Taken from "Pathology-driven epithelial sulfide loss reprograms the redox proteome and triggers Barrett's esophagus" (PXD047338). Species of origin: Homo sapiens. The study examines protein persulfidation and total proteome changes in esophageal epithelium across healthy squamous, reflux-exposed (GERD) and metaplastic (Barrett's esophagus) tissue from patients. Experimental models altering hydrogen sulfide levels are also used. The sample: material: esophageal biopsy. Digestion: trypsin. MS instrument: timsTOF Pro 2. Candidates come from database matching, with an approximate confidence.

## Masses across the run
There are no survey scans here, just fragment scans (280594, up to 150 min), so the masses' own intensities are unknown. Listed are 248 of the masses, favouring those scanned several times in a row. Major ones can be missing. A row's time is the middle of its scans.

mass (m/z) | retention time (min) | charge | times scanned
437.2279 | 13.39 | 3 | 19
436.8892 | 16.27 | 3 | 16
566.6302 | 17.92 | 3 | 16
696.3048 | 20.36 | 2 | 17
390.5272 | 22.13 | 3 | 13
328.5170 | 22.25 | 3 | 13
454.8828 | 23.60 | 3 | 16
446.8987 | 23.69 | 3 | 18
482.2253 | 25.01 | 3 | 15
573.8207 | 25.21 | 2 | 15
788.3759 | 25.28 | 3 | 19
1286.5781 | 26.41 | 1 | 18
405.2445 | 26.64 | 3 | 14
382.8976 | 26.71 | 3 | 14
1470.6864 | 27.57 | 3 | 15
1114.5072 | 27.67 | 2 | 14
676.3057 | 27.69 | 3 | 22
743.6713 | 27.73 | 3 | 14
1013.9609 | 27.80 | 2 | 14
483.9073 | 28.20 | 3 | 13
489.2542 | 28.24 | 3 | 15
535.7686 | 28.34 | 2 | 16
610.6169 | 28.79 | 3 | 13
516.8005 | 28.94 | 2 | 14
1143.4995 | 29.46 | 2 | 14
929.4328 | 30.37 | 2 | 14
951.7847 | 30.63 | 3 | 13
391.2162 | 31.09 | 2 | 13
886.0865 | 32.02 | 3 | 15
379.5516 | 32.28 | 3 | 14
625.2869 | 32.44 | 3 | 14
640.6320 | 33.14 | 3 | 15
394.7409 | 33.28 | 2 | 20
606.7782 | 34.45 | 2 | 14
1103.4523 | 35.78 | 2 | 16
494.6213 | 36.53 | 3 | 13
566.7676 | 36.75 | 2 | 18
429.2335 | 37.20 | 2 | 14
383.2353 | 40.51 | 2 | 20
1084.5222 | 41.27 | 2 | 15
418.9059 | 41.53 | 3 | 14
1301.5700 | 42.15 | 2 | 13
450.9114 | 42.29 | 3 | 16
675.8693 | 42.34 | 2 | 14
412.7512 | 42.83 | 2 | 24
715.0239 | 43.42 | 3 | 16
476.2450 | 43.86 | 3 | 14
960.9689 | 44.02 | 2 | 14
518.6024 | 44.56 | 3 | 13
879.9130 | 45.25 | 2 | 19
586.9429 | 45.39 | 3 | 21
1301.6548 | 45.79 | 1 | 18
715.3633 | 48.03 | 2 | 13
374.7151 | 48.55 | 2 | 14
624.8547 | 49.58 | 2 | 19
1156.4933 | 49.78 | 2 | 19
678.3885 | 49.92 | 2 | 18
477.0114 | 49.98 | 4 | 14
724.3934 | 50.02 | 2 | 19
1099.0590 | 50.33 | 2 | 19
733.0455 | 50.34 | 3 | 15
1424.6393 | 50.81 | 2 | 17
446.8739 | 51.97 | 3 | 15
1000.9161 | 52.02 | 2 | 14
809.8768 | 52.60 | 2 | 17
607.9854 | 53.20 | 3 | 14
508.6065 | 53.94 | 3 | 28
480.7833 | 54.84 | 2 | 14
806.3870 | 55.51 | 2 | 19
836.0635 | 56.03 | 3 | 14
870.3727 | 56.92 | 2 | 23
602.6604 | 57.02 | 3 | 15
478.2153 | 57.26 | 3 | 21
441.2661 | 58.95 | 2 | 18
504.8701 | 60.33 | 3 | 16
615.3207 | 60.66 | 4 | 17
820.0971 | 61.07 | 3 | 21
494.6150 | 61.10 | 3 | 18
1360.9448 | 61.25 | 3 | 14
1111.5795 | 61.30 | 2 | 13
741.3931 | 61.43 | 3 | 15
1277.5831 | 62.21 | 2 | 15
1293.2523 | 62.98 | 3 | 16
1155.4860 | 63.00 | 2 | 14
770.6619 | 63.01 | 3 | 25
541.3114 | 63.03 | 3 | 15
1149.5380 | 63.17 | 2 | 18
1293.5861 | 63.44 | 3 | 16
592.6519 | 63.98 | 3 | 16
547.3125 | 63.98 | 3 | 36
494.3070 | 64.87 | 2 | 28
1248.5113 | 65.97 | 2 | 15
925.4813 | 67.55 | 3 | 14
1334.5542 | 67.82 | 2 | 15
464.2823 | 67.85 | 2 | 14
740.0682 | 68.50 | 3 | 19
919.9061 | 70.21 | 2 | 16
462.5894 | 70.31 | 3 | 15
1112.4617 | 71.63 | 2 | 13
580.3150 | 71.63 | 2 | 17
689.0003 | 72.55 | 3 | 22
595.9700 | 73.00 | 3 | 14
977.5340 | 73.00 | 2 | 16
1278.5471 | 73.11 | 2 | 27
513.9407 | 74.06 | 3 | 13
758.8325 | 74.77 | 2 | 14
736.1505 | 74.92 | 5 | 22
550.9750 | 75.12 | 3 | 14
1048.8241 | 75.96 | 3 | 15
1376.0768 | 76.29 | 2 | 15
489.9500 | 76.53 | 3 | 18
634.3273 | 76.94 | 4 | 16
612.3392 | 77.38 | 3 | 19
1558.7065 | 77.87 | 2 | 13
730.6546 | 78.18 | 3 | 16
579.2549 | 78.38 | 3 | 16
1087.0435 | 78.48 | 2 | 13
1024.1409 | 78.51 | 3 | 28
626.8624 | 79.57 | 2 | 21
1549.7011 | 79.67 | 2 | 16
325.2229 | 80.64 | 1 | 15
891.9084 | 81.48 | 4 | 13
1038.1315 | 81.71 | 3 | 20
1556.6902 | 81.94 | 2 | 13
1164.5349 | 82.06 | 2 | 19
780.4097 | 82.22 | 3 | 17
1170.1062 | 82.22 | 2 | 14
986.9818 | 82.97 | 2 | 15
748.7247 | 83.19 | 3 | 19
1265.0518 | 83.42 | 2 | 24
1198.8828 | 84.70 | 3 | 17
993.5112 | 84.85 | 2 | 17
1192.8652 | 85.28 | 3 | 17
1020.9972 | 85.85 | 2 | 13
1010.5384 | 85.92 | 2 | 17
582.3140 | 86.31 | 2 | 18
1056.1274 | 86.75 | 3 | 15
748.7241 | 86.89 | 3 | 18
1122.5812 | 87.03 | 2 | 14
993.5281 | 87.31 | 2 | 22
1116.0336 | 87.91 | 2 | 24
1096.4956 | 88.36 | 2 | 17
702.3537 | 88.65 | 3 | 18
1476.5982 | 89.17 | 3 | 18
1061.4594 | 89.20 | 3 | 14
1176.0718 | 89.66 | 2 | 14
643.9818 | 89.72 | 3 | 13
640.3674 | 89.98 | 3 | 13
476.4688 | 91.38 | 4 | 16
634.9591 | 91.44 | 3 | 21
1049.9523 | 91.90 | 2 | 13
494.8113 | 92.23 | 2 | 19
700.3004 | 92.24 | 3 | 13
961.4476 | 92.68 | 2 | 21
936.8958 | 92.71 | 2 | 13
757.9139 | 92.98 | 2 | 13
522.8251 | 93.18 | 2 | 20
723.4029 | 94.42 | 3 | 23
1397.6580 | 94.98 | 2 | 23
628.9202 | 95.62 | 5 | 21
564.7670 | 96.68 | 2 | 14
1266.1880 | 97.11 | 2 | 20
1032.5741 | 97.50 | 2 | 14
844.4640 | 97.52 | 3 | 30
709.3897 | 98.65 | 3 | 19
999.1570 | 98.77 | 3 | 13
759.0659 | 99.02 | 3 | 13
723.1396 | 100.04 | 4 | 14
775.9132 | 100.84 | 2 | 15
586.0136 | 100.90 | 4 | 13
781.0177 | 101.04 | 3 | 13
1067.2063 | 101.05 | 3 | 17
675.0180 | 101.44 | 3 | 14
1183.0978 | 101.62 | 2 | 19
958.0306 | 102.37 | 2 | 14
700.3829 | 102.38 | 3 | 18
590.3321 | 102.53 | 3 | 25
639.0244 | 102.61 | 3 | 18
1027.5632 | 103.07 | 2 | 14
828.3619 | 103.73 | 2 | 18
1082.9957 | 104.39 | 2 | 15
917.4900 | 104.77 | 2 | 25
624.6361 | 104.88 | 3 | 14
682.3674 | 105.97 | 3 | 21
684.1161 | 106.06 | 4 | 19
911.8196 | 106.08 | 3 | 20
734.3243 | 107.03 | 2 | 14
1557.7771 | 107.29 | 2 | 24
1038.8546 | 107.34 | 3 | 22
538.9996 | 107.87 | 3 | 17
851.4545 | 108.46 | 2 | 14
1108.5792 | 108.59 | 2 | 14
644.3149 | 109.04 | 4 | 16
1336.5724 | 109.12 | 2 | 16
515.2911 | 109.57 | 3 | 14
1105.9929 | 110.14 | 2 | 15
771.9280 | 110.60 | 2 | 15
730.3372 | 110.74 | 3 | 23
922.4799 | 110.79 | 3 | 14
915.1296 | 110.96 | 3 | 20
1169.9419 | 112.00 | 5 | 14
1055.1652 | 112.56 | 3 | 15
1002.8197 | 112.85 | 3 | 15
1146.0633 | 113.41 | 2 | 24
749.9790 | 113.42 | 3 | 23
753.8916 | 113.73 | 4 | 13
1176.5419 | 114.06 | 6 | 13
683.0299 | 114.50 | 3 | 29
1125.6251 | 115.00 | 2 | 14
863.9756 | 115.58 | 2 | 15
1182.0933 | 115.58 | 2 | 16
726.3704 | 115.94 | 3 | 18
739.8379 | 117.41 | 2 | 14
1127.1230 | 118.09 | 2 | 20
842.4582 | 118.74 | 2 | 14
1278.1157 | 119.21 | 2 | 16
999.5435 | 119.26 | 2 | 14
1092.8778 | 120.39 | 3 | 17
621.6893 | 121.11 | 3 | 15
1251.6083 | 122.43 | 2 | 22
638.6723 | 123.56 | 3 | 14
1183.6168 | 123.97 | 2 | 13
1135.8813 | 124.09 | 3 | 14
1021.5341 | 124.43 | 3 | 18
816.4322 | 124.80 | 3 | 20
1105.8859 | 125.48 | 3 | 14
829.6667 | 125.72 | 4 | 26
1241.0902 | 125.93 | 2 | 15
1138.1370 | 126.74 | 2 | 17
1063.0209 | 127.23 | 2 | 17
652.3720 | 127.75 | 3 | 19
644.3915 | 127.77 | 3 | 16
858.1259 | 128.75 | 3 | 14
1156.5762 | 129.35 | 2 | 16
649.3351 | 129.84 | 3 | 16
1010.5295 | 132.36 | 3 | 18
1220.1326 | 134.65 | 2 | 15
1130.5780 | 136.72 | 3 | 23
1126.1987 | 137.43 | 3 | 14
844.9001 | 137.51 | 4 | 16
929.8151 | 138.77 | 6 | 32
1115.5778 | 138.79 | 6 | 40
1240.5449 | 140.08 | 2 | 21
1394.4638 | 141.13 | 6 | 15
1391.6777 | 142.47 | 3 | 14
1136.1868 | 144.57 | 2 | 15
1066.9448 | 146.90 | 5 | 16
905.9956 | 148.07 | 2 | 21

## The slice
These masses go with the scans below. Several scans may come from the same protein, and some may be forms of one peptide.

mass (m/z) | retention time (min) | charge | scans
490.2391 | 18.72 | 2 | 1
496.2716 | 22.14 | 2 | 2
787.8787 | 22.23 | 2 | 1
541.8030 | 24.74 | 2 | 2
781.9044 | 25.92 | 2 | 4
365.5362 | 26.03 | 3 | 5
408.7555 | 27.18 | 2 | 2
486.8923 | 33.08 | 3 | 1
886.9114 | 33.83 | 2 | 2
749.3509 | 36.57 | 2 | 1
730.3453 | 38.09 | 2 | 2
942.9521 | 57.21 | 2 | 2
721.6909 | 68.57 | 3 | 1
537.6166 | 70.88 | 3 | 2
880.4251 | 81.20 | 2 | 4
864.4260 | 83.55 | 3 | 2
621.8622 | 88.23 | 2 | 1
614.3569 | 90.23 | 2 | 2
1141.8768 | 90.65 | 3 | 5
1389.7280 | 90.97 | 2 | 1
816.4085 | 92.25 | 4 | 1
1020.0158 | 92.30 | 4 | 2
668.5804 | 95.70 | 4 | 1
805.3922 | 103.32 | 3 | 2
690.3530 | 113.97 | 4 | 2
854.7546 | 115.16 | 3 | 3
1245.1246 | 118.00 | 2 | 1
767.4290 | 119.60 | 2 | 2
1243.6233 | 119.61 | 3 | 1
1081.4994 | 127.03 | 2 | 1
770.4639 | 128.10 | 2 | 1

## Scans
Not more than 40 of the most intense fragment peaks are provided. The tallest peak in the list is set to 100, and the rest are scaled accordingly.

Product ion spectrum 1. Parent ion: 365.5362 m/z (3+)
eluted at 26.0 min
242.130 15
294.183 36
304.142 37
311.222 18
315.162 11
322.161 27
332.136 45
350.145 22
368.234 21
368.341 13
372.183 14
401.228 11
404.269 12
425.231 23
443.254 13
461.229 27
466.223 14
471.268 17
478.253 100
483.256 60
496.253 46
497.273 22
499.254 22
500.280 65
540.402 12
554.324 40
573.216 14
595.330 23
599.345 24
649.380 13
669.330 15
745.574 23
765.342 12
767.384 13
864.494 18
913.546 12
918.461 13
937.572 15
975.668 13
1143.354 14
Assignments: b5-NH3^2+ = 242.130, y2 = 294.183, b4-NH3 = 368.234, int. KGAD = 372.183, b5-NH3 = 483.256, y3 = 496.253, b5 = 500.280, y4 = 595.330, b6 = 599.345
Likeliest peptide: KKGADVW[+15.9949]FK - 0.25 or something unlisted - 0.75

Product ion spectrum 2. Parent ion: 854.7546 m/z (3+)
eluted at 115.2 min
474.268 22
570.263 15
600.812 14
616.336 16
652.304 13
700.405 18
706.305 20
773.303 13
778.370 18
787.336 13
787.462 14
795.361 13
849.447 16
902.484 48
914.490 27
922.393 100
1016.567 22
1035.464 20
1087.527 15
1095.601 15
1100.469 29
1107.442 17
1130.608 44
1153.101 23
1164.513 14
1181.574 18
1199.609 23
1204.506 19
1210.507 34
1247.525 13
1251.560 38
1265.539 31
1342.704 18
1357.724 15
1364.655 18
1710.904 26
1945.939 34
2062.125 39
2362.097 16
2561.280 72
Assignments: b8 = 914.490, y8 = 922.393, y9 = 1035.464, b11 = 1199.609
Likeliest peptide: VQQM[+15.9949]IGQIDGLISQLEM[+15.9949]DQQAGK - 0.60 or something unlisted - 0.40

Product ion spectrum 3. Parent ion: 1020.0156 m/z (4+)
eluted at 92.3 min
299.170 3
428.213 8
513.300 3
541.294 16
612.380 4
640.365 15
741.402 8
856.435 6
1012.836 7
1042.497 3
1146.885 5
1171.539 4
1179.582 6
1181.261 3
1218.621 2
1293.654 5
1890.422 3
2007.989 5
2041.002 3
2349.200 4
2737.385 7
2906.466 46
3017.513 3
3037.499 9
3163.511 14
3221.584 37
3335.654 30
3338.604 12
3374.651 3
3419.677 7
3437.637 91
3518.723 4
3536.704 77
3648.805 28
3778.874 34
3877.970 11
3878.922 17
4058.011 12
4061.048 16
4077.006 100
Assignments: b3 = 299.170, b4 = 428.213, a5 = 513.300, b5 = 541.294, b6 = 640.365, b7 = 741.402, b8 = 856.435, b10 = 1042.497, b11 = 1171.539, y33^3+ = 1179.582, y22 = 2349.200, y27 = 2906.466, y28-H2O = 3017.513, y30 = 3221.584, y32-H2O = 3419.677, y32 = 3437.637, y33-H2O = 3518.723, y33 = 3536.704, y35 = 3778.874, precursor = 4077.006
Likeliest peptide: AQVEIVTDGEEPAEM[+15.9949]IQVLGPKPALKEGNPEEDLTADK - 0.90

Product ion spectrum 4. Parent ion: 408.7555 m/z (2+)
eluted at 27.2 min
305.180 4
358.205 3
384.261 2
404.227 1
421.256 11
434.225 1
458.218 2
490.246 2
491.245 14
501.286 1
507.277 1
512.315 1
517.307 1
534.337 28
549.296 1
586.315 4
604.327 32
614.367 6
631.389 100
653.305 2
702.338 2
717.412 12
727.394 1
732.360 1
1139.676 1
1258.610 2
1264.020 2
Assignments: y3-NH3 = 404.227, y3 = 421.256, y4-NH3 = 517.307, y4 = 534.337, y5-NH3 = 614.367, y5 = 631.389
Likeliest peptide: GKPLFVR - 0.80 or something unlisted - 0.20

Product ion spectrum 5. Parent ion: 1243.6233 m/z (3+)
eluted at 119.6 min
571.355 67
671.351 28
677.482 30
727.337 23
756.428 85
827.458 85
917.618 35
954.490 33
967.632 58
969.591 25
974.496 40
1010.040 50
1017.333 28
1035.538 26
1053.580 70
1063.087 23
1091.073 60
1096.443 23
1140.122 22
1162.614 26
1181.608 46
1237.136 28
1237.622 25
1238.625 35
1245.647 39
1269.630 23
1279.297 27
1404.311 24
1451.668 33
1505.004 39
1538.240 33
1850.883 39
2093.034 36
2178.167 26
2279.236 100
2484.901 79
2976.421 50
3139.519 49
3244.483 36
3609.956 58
Assignments: y5 = 571.355, y7 = 756.428, y8 = 827.458, b10 = 954.490, y9 = 974.496, b11-H2O = 1035.538, b11 = 1053.580, b12 = 1181.608, precursor-H2O^3+ = 1237.622, y14 = 1451.668, y32^2+ = 1538.240, y19 = 1850.883, y31 = 2976.421
Likeliest peptide: AQAALQAVNSVQSGNLALAASAAAVDAGM[+31.9898]AM[+15.9949]AGQSPVLR - 0.35 or something unlisted - 0.65

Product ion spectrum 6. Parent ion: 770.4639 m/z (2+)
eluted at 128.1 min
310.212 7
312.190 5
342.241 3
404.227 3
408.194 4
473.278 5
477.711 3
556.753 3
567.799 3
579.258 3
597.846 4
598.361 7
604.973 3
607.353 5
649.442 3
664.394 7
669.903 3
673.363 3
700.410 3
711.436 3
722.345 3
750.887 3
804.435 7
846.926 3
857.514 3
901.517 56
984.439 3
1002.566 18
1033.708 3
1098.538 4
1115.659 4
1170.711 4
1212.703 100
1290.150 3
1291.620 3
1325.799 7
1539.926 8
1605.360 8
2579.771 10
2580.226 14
Assignments: b3-H2O = 310.212, int. TIP = 312.190, y4 = 473.278, y11-H2O^2+ = 597.846, y8 = 901.517, y9 = 1002.566, y10 = 1115.659, y11 = 1212.703, y12 = 1325.799, precursor = 1539.926
Likeliest peptide: ITIPITPAFLGQLR - 0.90

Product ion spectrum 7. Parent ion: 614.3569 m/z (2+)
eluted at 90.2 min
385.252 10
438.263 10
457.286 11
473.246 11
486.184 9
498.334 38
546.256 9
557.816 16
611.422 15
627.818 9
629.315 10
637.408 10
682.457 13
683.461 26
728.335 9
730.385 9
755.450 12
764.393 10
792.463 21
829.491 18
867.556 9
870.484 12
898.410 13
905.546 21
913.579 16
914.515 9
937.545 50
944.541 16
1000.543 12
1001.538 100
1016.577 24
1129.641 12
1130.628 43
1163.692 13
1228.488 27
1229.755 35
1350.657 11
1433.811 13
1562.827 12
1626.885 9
Assignments: y3 = 385.252, y4 = 498.334, b5 = 546.256, y10^2+ = 557.816, y5 = 611.422, y6 = 682.457, b7 = 730.385, y7 = 829.491, y9-CH4SO = 937.545, y9 = 1001.538
Likeliest peptide: LIGN[+0.9840]M[+15.9949]ALLPIR - 0.95

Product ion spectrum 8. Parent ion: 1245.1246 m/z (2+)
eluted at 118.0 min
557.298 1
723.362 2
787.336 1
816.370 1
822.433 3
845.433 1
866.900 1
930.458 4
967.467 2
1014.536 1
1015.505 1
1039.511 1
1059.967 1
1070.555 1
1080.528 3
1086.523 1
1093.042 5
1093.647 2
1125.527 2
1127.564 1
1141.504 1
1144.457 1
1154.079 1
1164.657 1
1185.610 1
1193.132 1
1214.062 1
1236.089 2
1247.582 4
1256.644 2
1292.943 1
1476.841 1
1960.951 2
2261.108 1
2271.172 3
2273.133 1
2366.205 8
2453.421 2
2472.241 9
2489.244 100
Assignments: b6 = 557.298, b9 = 816.370, y8 = 822.433, b23-NH3^2+ = 1127.564, b23 = 2271.172, b24-H2O = 2366.205
Likeliest peptide: LASGVEGSDIPDDGKLIGFAQLSIS - 0.60 or something unlisted - 0.40

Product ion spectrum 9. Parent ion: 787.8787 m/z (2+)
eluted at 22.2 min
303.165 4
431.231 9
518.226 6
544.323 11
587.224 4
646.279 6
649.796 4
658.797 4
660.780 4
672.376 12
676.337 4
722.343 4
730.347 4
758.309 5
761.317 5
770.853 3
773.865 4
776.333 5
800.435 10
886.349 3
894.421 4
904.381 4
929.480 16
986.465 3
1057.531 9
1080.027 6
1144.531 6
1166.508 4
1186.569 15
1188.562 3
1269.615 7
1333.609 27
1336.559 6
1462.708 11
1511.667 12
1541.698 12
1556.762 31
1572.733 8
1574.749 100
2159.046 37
Assignments: y3 = 431.231, b4 = 518.226, y4 = 544.323, b5 = 646.279, y10-NH3^2+ = 658.797, y5 = 672.376, y11-H2O^2+ = 722.343, b6-NH3 = 758.309, y6 = 800.435, b7-NH3 = 886.349, y7 = 929.480, y8 = 1057.531, b9 = 1144.531, y9 = 1186.569, y10-CH4SO = 1269.615, y10 = 1333.609, precursor = 1574.749
Likeliest peptide: LQM[+15.9949]EQQ[+0.9840]QQLQQR - 0.98

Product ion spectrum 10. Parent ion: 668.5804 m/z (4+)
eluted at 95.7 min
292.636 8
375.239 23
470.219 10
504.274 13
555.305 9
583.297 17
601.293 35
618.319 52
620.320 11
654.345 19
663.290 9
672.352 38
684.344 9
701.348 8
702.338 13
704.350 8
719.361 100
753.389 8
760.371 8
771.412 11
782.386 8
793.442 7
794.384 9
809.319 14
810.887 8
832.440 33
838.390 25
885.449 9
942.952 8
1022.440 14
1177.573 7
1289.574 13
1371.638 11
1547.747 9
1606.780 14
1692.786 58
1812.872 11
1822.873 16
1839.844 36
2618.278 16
Assignments: y3 = 375.239, b4-H2O = 470.219, y4 = 504.274, b5-H2O = 583.297, y5-NH3 = 601.293, y5 = 618.319, b6-H2O = 654.345, b6 = 672.352, y6-H2O = 701.348, y6-NH3 = 702.338, y6 = 719.361, b7 = 771.412, b13^2+ = 782.386, y7 = 832.440, b14-NH3^2+ = 838.390, b8 = 885.449, b10 = 1177.573, y13-NH3 = 1606.780, b14 = 1692.786, b15-NH3 = 1822.873, b15 = 1839.844
Likeliest peptide: EKETLAVNYEKEEEFLTNELSR - 0.90

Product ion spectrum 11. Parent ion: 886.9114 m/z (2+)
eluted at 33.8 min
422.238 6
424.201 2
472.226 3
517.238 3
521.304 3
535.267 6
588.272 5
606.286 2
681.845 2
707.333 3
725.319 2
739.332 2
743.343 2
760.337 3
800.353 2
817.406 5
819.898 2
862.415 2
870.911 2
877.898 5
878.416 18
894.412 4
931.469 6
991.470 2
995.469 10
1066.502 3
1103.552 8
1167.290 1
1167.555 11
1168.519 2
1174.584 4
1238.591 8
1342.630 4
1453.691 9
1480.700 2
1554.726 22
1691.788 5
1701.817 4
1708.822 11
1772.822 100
Assignments: y3 = 422.238, b5-H2O = 517.238, y4 = 521.304, b6-H2O = 588.272, b6 = 606.286, b7 = 707.333, precursor-NH3^2+ = 878.416, y7 = 894.412, y8-CH4SO = 931.469, y8 = 995.469, y9 = 1066.502, y10-CH4SO = 1103.552, y10 = 1167.555, y11-CH4SO = 1174.584, y11 = 1238.591, y13 = 1453.691, y14 = 1554.726, y15 = 1701.817, precursor = 1772.822
Likeliest peptide: AFTNTATATEEDVKM[+15.9949]K - 0.99

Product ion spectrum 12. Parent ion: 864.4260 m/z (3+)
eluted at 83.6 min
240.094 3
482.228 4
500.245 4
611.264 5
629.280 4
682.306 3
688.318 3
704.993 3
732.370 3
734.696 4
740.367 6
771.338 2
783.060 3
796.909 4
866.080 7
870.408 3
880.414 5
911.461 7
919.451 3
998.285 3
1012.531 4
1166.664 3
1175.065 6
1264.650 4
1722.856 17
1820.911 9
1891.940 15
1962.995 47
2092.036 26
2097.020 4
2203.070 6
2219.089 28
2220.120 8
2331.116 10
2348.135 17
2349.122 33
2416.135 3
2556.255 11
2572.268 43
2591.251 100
Assignments: b4-H2O = 482.228, b4 = 500.245, b5-H2O = 611.264, b5 = 629.280, b6-H2O = 682.306, y12^2+ = 740.367, b7 = 771.338, y13^2+ = 796.909, b8 = 870.408, y7 = 880.414, y20^2+ = 1175.065, y10 = 1264.650, y15 = 1820.911, y16 = 1891.940, y17 = 1962.995, y18 = 2092.036, y19-NH3 = 2203.070, y19 = 2220.120, y20-H2O = 2331.116, y20 = 2349.122, precursor = 2591.251
Likeliest peptide: EIEQEAAVELSQLRDPQHDLDR - 0.99

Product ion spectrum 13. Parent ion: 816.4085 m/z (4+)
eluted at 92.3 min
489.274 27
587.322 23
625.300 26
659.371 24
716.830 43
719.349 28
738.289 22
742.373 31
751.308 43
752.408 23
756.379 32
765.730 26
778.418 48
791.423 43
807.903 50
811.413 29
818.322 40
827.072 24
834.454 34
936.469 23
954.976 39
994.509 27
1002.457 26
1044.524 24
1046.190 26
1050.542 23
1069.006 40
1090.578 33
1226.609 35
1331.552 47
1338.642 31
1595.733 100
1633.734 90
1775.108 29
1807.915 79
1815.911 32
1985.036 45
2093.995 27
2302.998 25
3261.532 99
Assignments: y13^2+ = 716.830, b16^2+ = 834.454, y9 = 1044.524, b20-H2O^2+ = 1050.542, y19^2+ = 1069.006, y14 = 1595.733, y16 = 1807.915
Likeliest peptide: QEGGPFKAPTIETVVLYTGETPSEQDQGKR - 0.60 or something unlisted - 0.40

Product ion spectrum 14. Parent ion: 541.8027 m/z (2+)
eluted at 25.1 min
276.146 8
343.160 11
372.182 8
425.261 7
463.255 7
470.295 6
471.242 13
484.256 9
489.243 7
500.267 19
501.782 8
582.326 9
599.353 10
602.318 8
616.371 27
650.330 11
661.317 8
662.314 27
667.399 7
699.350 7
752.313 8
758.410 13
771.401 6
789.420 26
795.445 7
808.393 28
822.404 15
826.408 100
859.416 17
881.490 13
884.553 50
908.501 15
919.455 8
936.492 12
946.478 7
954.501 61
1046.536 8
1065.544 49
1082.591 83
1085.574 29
Assignments: int. GADV = 343.160, y3 = 484.256, b6-NH3 = 582.326, b6 = 599.353, b7 = 789.420, y7-H2O = 808.393, y7 = 826.408, a8 = 908.501, b8-NH3 = 919.455, b8 = 936.492, y8 = 954.501, precursor = 1082.591
Likeliest peptide: KKGADVW[+3.9949]FK - 0.90

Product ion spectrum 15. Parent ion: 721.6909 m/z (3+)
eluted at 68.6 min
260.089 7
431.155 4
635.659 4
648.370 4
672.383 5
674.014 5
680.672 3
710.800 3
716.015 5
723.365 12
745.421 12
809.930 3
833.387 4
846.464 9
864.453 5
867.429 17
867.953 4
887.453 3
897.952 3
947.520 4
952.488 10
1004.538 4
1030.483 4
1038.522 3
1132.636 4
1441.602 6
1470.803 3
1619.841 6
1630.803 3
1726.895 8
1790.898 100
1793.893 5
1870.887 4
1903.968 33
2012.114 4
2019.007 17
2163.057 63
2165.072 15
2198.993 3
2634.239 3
Assignments: b3 = 260.089, y5 = 648.370, precursor-NH3^3+ = 716.015, y6 = 745.421, y14^2+ = 809.930, y7 = 846.464, y15^2+ = 867.429, y16-NH3^2+ = 887.453, y8 = 947.520, y17^2+ = 952.488, y9 = 1004.538, y19^2+ = 1038.522, y10 = 1132.636, y16-CH4SO = 1726.895, y16 = 1790.898, y17 = 1903.968, y18 = 2019.007, precursor = 2163.057
Likeliest peptide: SGDLGDM[+15.9949]EPLKGTTPLM[+15.9949]QKI - 0.99

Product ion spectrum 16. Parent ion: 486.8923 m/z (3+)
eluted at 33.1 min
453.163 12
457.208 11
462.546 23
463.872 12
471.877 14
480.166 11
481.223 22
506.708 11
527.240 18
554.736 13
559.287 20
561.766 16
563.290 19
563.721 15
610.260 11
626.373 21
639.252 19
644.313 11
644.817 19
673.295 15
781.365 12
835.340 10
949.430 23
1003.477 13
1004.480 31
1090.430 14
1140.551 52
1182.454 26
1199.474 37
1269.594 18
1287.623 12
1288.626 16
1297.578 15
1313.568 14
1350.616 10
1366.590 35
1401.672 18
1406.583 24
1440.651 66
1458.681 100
Assignments: precursor-NH3^3+ = 481.223, b5 = 527.240, y9-H2O^2+ = 561.766, y10^2+ = 644.313, y8 = 1003.477, y9 = 1140.551, b10-NH3 = 1182.454, b10 = 1199.474, y10-H2O = 1269.594, y10 = 1287.623, y10 13C = 1288.626, y11 = 1401.672, precursor = 1458.681
Likeliest peptide: GNFHAVYRDDLK + an aluminium ion in place of three protons (+23.958 Da) (site open) - 0.90

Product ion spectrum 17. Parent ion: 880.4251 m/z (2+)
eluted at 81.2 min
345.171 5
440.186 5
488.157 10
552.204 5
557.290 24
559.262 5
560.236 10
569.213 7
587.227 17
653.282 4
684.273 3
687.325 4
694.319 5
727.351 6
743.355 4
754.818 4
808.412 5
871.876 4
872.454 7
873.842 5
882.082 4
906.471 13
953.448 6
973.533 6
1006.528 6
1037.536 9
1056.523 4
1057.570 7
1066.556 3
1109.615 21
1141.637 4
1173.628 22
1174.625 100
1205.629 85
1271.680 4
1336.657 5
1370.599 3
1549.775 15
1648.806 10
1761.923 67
Assignments: b5 = 488.157, b6-H2O = 569.213, b6 = 587.227, b7 = 684.273, y6 = 694.319, y8 = 906.471, b10 = 953.448, b11 = 1066.556, y11 = 1173.628
Likeliest peptide: GDEEGVPAVVIDM[+15.9949]SGLR - 0.90

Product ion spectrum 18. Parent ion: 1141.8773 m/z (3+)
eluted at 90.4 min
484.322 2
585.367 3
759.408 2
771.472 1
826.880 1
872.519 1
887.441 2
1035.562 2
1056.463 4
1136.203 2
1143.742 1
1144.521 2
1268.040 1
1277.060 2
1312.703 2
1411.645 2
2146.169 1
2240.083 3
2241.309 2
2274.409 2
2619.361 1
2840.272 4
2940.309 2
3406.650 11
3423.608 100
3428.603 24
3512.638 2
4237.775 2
Assignments: y4 = 484.322, y5 = 585.367, b7 = 759.408, y7 = 771.472, y8 = 872.519, y15^2+ = 887.441, b19^2+ = 1056.463, precursor-NH3^3+ = 1136.203, b22-NH3^2+ = 1268.040, y11 = 1312.703, b25-NH3^2+ = 1411.645, b26 = 2940.309, precursor = 3423.608
Likeliest peptide: GKNQAFIEM[+15.9949]NTEEAANTM[+15.9949]VNYYTSVTPVLR - 0.60 or something unlisted - 0.40

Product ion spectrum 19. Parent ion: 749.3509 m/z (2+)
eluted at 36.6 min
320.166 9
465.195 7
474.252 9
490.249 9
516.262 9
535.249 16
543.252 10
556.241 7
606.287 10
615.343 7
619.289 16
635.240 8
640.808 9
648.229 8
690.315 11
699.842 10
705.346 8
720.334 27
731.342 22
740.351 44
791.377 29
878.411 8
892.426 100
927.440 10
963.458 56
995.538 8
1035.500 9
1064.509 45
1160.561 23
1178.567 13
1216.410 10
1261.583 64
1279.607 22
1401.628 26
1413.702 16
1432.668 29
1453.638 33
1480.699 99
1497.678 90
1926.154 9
Relative to scan 11, the neutral mass is about 275.12 Da lighter. The peaks in common include that scan's b6. Shifted by that mass: scan 11's y7 to 619.289 (y5 here), y8 to 720.334 (y6 here), y9 to 791.377 (y7 here), y10 to 892.426 (y8 here), y11 to 963.458 (y9 here).
Assignments: b3 = 320.166, y4 = 490.249, b5 = 535.249, b6 = 606.287, y5 = 619.289, b7-NH3 = 690.315, y6 = 720.334, precursor-H2O^2+ = 740.351, y7 = 791.377, y8 = 892.426, y9 = 963.458, y10 = 1064.509, y11-H2O = 1160.561, y11 = 1178.567, y12-H2O = 1261.583, y12 = 1279.607
Likeliest peptide: AFTNTATATEEDVK - 0.99

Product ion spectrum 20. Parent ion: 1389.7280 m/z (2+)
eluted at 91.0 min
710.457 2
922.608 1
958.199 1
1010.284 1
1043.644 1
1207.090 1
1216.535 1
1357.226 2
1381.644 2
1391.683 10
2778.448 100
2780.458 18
Assignments: y7 = 710.457, y9 = 922.608, precursor = 2778.448
Likeliest peptide: AQVEIVTDGEEPAEM[+15.9949]IQVLGPKPALK - 0.60 or something unlisted - 0.40

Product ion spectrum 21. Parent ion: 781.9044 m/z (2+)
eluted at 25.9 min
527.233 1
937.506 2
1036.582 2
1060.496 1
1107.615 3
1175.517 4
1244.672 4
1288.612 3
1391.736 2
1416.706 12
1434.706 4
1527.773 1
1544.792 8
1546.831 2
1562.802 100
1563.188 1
Against scan 16, this peptide measures about 104.14 Da heavier. The peaks in common include that scan's b5. Shifted by that mass: scan 16's y8 to 1107.615 (y9 here), y9 to 1244.672 (y10 here), y10 to 1391.736 (y11 here).
Assignments: b5 = 527.233, y7 = 937.506, y8 = 1036.582, b9 = 1060.496, y9 = 1107.615, b10 = 1175.517, y10 = 1244.672, b11 = 1288.612, y11 = 1391.736, b12 = 1416.706, precursor = 1562.802
Likeliest peptide: GNFHAVYRDDLKK - 0.99

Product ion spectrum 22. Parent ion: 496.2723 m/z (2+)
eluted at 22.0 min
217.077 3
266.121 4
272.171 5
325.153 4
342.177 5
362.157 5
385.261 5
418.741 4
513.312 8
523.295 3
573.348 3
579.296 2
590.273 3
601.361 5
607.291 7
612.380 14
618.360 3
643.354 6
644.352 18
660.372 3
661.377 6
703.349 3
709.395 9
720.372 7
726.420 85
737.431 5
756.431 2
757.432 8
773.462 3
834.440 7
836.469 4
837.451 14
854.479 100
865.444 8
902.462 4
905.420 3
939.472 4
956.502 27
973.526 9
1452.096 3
Assignments: b2 = 266.121, y2 = 272.171, int. QNV = 342.177, b3-H2O = 362.157, y4 = 513.312, a5 = 579.296, b5 = 607.291, y5 = 612.380, b6-NH3 = 703.349, y6-NH3 = 709.395, b6 = 720.372, y6 = 726.420, y7-NH3 = 837.451, y7 = 854.479
Likeliest peptide: HQNVQLPR - 0.99

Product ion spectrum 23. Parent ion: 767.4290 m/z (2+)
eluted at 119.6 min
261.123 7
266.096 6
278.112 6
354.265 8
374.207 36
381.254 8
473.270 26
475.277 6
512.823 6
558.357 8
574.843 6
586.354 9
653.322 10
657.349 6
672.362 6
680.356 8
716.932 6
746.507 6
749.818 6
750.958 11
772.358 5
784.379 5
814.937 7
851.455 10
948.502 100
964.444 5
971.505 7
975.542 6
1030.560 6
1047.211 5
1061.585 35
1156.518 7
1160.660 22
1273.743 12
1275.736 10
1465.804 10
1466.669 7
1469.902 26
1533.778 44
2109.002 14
Assignments: b2 = 261.123, b3 = 374.207, b4 = 473.270, b5 = 586.354, y5 = 653.322, y7 = 851.455, y8 = 948.502, y9 = 1061.585, y10 = 1160.660, y11 = 1273.743
Likeliest peptide: M[+15.9949]ILVLPVVFETEK - 0.99

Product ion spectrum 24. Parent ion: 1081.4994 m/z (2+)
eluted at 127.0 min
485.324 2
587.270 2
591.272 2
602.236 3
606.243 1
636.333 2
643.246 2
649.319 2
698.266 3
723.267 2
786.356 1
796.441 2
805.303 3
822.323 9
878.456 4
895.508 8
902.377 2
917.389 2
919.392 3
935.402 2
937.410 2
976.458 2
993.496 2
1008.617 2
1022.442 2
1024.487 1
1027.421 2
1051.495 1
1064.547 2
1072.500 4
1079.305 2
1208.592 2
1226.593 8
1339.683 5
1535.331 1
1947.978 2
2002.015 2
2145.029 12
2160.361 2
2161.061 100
Assignments: b6 = 602.236, y5 = 636.333, b8-NH3 = 805.303, b8 = 822.323, y7 = 878.456, b9-H2O = 917.389, b9 = 935.402, b10 = 1022.442, precursor-NH3^2+ = 1072.500, y10-H2O = 1208.592, y10 = 1226.593, y11 = 1339.683
Likeliest peptide: VDTDGNGYISFNELNDLFK at M+1 - 0.90

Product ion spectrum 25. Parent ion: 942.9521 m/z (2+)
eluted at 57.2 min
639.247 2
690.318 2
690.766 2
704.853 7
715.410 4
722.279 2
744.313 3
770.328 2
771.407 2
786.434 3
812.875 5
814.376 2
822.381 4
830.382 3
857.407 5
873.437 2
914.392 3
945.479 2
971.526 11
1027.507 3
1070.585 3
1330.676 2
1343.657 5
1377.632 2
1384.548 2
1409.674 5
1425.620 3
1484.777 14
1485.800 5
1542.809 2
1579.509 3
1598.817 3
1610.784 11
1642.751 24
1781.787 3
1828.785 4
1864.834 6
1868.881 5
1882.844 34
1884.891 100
Assignments: y7 = 715.410, y16^2+ = 771.407, y8 = 786.434, b10 = 914.392, y10 = 971.526, y11 = 1070.585, y15 = 1484.777, y17 = 1598.817
Likeliest peptide: NGN[+0.9840]GGPGPYVGQAGTATLPR - 0.55 or N[+0.9840]GNGGPGPYVGQAGTATLPR - 0.35

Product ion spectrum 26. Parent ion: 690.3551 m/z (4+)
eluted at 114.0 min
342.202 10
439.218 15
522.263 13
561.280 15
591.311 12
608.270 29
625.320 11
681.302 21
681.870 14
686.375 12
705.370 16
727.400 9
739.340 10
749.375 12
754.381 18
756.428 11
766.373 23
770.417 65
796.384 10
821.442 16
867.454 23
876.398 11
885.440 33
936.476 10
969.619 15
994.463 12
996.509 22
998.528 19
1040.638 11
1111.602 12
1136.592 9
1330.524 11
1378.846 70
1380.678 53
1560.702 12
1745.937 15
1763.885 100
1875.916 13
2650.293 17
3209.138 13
Assignments: int. LID = 342.202, b6 = 754.381, y6 = 770.417, b7 = 867.454, y7 = 885.440, y8 = 998.528, y9 = 1111.602, y16 = 1763.885
Likeliest peptide: YKLDFSLQPETGPGNLIDPIHEFK - 0.90

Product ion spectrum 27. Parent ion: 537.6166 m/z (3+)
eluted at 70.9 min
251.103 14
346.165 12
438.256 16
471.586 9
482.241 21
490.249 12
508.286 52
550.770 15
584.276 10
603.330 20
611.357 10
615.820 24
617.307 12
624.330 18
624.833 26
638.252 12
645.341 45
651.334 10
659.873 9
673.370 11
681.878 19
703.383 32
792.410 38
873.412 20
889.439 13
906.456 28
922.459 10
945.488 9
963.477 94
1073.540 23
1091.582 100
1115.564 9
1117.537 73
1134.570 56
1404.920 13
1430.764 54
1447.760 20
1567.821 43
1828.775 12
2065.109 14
Assignments: b2 = 251.103, y8^2+ = 482.241, y4 = 508.286, y10-NH3^2+ = 615.820, y10^2+ = 624.330, y10^2+ 13C = 624.833, y5 = 645.341, y6 = 792.410, y7-NH3 = 889.439, y7 = 906.456, y8 = 963.477, y9-NH3 = 1117.537, y9 = 1134.570, y12-NH3 = 1430.764, y12 = 1447.760
Likeliest peptide: YSLIK[+43.0058]GNFHAVYR - 0.90

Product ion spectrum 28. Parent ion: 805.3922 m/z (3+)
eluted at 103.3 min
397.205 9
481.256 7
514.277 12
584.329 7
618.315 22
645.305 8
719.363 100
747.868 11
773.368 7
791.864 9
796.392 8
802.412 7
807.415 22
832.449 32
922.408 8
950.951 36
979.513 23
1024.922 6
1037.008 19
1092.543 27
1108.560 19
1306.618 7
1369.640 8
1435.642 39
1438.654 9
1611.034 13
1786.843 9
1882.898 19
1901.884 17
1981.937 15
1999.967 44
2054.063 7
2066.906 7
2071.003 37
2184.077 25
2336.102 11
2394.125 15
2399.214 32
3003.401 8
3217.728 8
Against scan 10, this peptide measures about 257.14 Da lighter. Shared peaks include scan 10's y5, y6 and y7. Moved by the same mass: scan 10's b7 to 514.277 (b5 here), b14 to 1435.642 (b12 here).
Assignments: b4-H2O = 397.205, y8-H2O^2+ = 481.256, b5 = 514.277, y5 = 618.315, b11-NH3^2+ = 645.305, y6 = 719.363, y12^2+ = 747.868, b7-H2O = 773.368, b13^2+ = 791.864, y7 = 832.449, y15^2+ = 950.951, y8 = 979.513, y18^2+ = 1092.543, y9 = 1108.560, b11 = 1306.618, b12 = 1435.642, y14 = 1786.843, y15-H2O = 1882.898, y16-H2O = 1981.937, y16 = 1999.967, y17 = 2071.003, y18 = 2184.077
Likeliest peptide: ETLAVNYEKEEEFLTNELSR - 0.99

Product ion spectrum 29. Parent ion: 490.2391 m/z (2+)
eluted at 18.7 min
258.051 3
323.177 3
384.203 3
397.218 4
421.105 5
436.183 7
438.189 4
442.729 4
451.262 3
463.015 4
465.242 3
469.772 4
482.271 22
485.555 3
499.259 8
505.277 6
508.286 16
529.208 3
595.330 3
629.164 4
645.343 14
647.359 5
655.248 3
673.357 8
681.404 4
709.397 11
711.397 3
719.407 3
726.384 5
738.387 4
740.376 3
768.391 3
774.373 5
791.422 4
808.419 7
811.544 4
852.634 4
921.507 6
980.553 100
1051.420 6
Assignments: no ion series assigned
Likeliest peptide: no confident match

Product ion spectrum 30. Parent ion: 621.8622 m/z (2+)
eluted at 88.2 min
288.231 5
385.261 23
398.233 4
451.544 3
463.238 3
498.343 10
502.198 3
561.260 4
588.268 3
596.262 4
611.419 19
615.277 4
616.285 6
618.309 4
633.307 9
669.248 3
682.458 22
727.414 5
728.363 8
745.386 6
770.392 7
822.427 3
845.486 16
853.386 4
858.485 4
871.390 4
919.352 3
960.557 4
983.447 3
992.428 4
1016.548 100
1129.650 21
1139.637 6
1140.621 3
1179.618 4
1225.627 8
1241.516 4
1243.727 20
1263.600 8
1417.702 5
Compared with scan 7, the neutral mass is about 15.01 Da heavier. Shared peaks include that scan's y3, y4, y5 and y6. Shifted by that mass: scan 7's b5 to 561.260, b7 to 745.386, y9 to 1016.548.
Assignments: y3 = 385.261, b4 = 398.233, y4 = 498.343, b5 = 561.260, y5 = 611.419, b6-NH3 = 615.277, y6 = 682.458, b7-NH3 = 728.363, b7 = 745.386, y7 = 845.486, b8 = 858.485, y9 = 1016.548, y10 = 1129.650
Likeliest peptide: LIGNM[+31.9898]ALLPIR - 0.90

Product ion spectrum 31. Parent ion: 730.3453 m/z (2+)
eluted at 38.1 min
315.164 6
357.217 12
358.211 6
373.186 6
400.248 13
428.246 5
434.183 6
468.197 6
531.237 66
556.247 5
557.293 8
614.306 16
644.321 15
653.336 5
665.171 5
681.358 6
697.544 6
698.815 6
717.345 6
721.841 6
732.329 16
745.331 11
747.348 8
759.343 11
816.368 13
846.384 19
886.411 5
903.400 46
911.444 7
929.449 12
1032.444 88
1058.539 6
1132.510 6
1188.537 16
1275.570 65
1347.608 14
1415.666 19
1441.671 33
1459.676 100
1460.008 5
Assignments: int. ASGV = 315.164, b5 = 428.246, y4 = 434.183, y5 = 531.237, b6 = 557.293, b7 = 614.306, y6 = 644.321, precursor-NH3^2+ = 721.841, y7 = 759.343, b9 = 816.368, y8 = 846.384, y9 = 903.400, b10-H2O = 911.444, b10 = 929.449, y10 = 1032.444, y12 = 1188.537, y13 = 1275.570, precursor = 1459.676
Likeliest peptide: LASGVEGSDIPDDGK - 0.99

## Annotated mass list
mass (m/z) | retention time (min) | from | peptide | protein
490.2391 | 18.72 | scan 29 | unknown | -
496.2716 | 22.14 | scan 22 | HQNVQLPR | PTBP1
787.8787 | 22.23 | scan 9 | LQM[+15.9949]EQQ[+0.9840]QQLQQR | TOMM22
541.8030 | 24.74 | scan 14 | KKGADVW[+3.9949]FK | S100A8
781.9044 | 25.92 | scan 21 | GNFHAVYRDDLKK | S100A8
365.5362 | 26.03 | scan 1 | KKGADVW[+15.9949]FK (only a guess) | S100A8, if the peptide is right
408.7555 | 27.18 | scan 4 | GKPLFVR (uncertain) | UQCRFS1 (or a close relative), if the peptide is right
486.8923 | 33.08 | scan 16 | GNFHAVYRDDLK plus an aluminium ion in place of three protons (+23.958 Da), site not determined | S100A8
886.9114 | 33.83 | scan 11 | AFTNTATATEEDVKM[+15.9949]K | SAMD9
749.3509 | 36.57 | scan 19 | AFTNTATATEEDVK | SAMD9
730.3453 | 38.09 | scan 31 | LASGVEGSDIPDDGK | OXSR1
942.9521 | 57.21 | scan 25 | NGN[+0.9840]GGPGPYVGQAGTATLPR (site uncertain) | CTNND1
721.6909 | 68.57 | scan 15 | SGDLGDM[+15.9949]EPLKGTTPLM[+15.9949]QKI | a variant or close relative of CTNND1
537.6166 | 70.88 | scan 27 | YSLIK[+43.0058]GNFHAVYR | S100A8
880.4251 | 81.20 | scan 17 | GDEEGVPAVVIDM[+15.9949]SGLR | LCP1
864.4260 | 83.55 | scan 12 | EIEQEAAVELSQLRDPQHDLDR | UQCRFS1
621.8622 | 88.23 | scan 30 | LIGNM[+31.9898]ALLPIR | ARPC3
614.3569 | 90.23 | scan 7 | LIGN[+0.9840]M[+15.9949]ALLPIR | ARPC3
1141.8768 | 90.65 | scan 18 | GKNQAFIEM[+15.9949]NTEEAANTM[+15.9949]VNYYTSVTPVLR (uncertain) | PTBP1, if the peptide is right
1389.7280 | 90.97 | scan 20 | AQVEIVTDGEEPAEM[+15.9949]IQVLGPKPALK (uncertain) | CAPG, if the peptide is right
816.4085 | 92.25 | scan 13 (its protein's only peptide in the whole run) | QEGGPFKAPTIETVVLYTGETPSEQDQGKR (uncertain) | MRPL32, if the peptide is right (rests on one peptide)
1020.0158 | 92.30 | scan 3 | AQVEIVTDGEEPAEM[+15.9949]IQVLGPKPALKEGNPEEDLTADK | CAPG
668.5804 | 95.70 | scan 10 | EKETLAVNYEKEEEFLTNELSR | CCDC6
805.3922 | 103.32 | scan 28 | ETLAVNYEKEEEFLTNELSR | CCDC6
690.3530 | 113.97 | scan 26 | YKLDFSLQPETGPGNLIDPIHEFK | SAMD9
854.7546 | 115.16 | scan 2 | VQQM[+15.9949]IGQIDGLISQLEM[+15.9949]DQQAGK (uncertain) | LETM1, if the peptide is right
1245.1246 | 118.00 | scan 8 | LASGVEGSDIPDDGKLIGFAQLSIS (uncertain) | OXSR1, if the peptide is right
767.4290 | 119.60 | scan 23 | M[+15.9949]ILVLPVVFETEK | TOMM22
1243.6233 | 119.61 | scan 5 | AQAALQAVNSVQSGNLALAASAAAVDAGM[+31.9898]AM[+15.9949]AGQSPVLR (only a guess) | PTBP1, if the peptide is right
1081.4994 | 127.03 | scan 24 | VDTDGNGYISFNELNDLFK at M+1 | LCP1
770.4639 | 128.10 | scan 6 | ITIPITPAFLGQLR | SAMD9

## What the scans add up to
- Scans 6, 11, 19 and 26: 4 peptides of Sterile alpha motif domain-containing protein 9 (SAMD9, Q5K651). These scans cover residues 175-214 and 1549-1562 of its 1589 residues.
- Scans 9 and 23: 2 peptides of Mitochondrial import receptor subunit TOM22 homolog (TOMM22, Q9NS69). These scans cover residues 93-117 of its 142 residues.
- Scans 10 and 28: 2 peptides of Coiled-coil domain-containing protein 6 (CCDC6, Q16204). These scans cover residues 126-147 of its 474 residues.
- Scans 14, 16, 21 and 27: 4 peptides of Protein S100-A8 (S100A8, P05109). These scans cover residues 19-36 and 48-56 of its 93 residues. Scan 1 may belong here too.
- Scans 15 and 25: 2 peptides of Catenin delta-1 (CTNND1, O60716) or of its close relatives.
- Scans 17 and 24: 2 peptides of Plastin-2 (LCP1, P13796). These scans cover residues 21-39 and 310-326 of its 627 residues.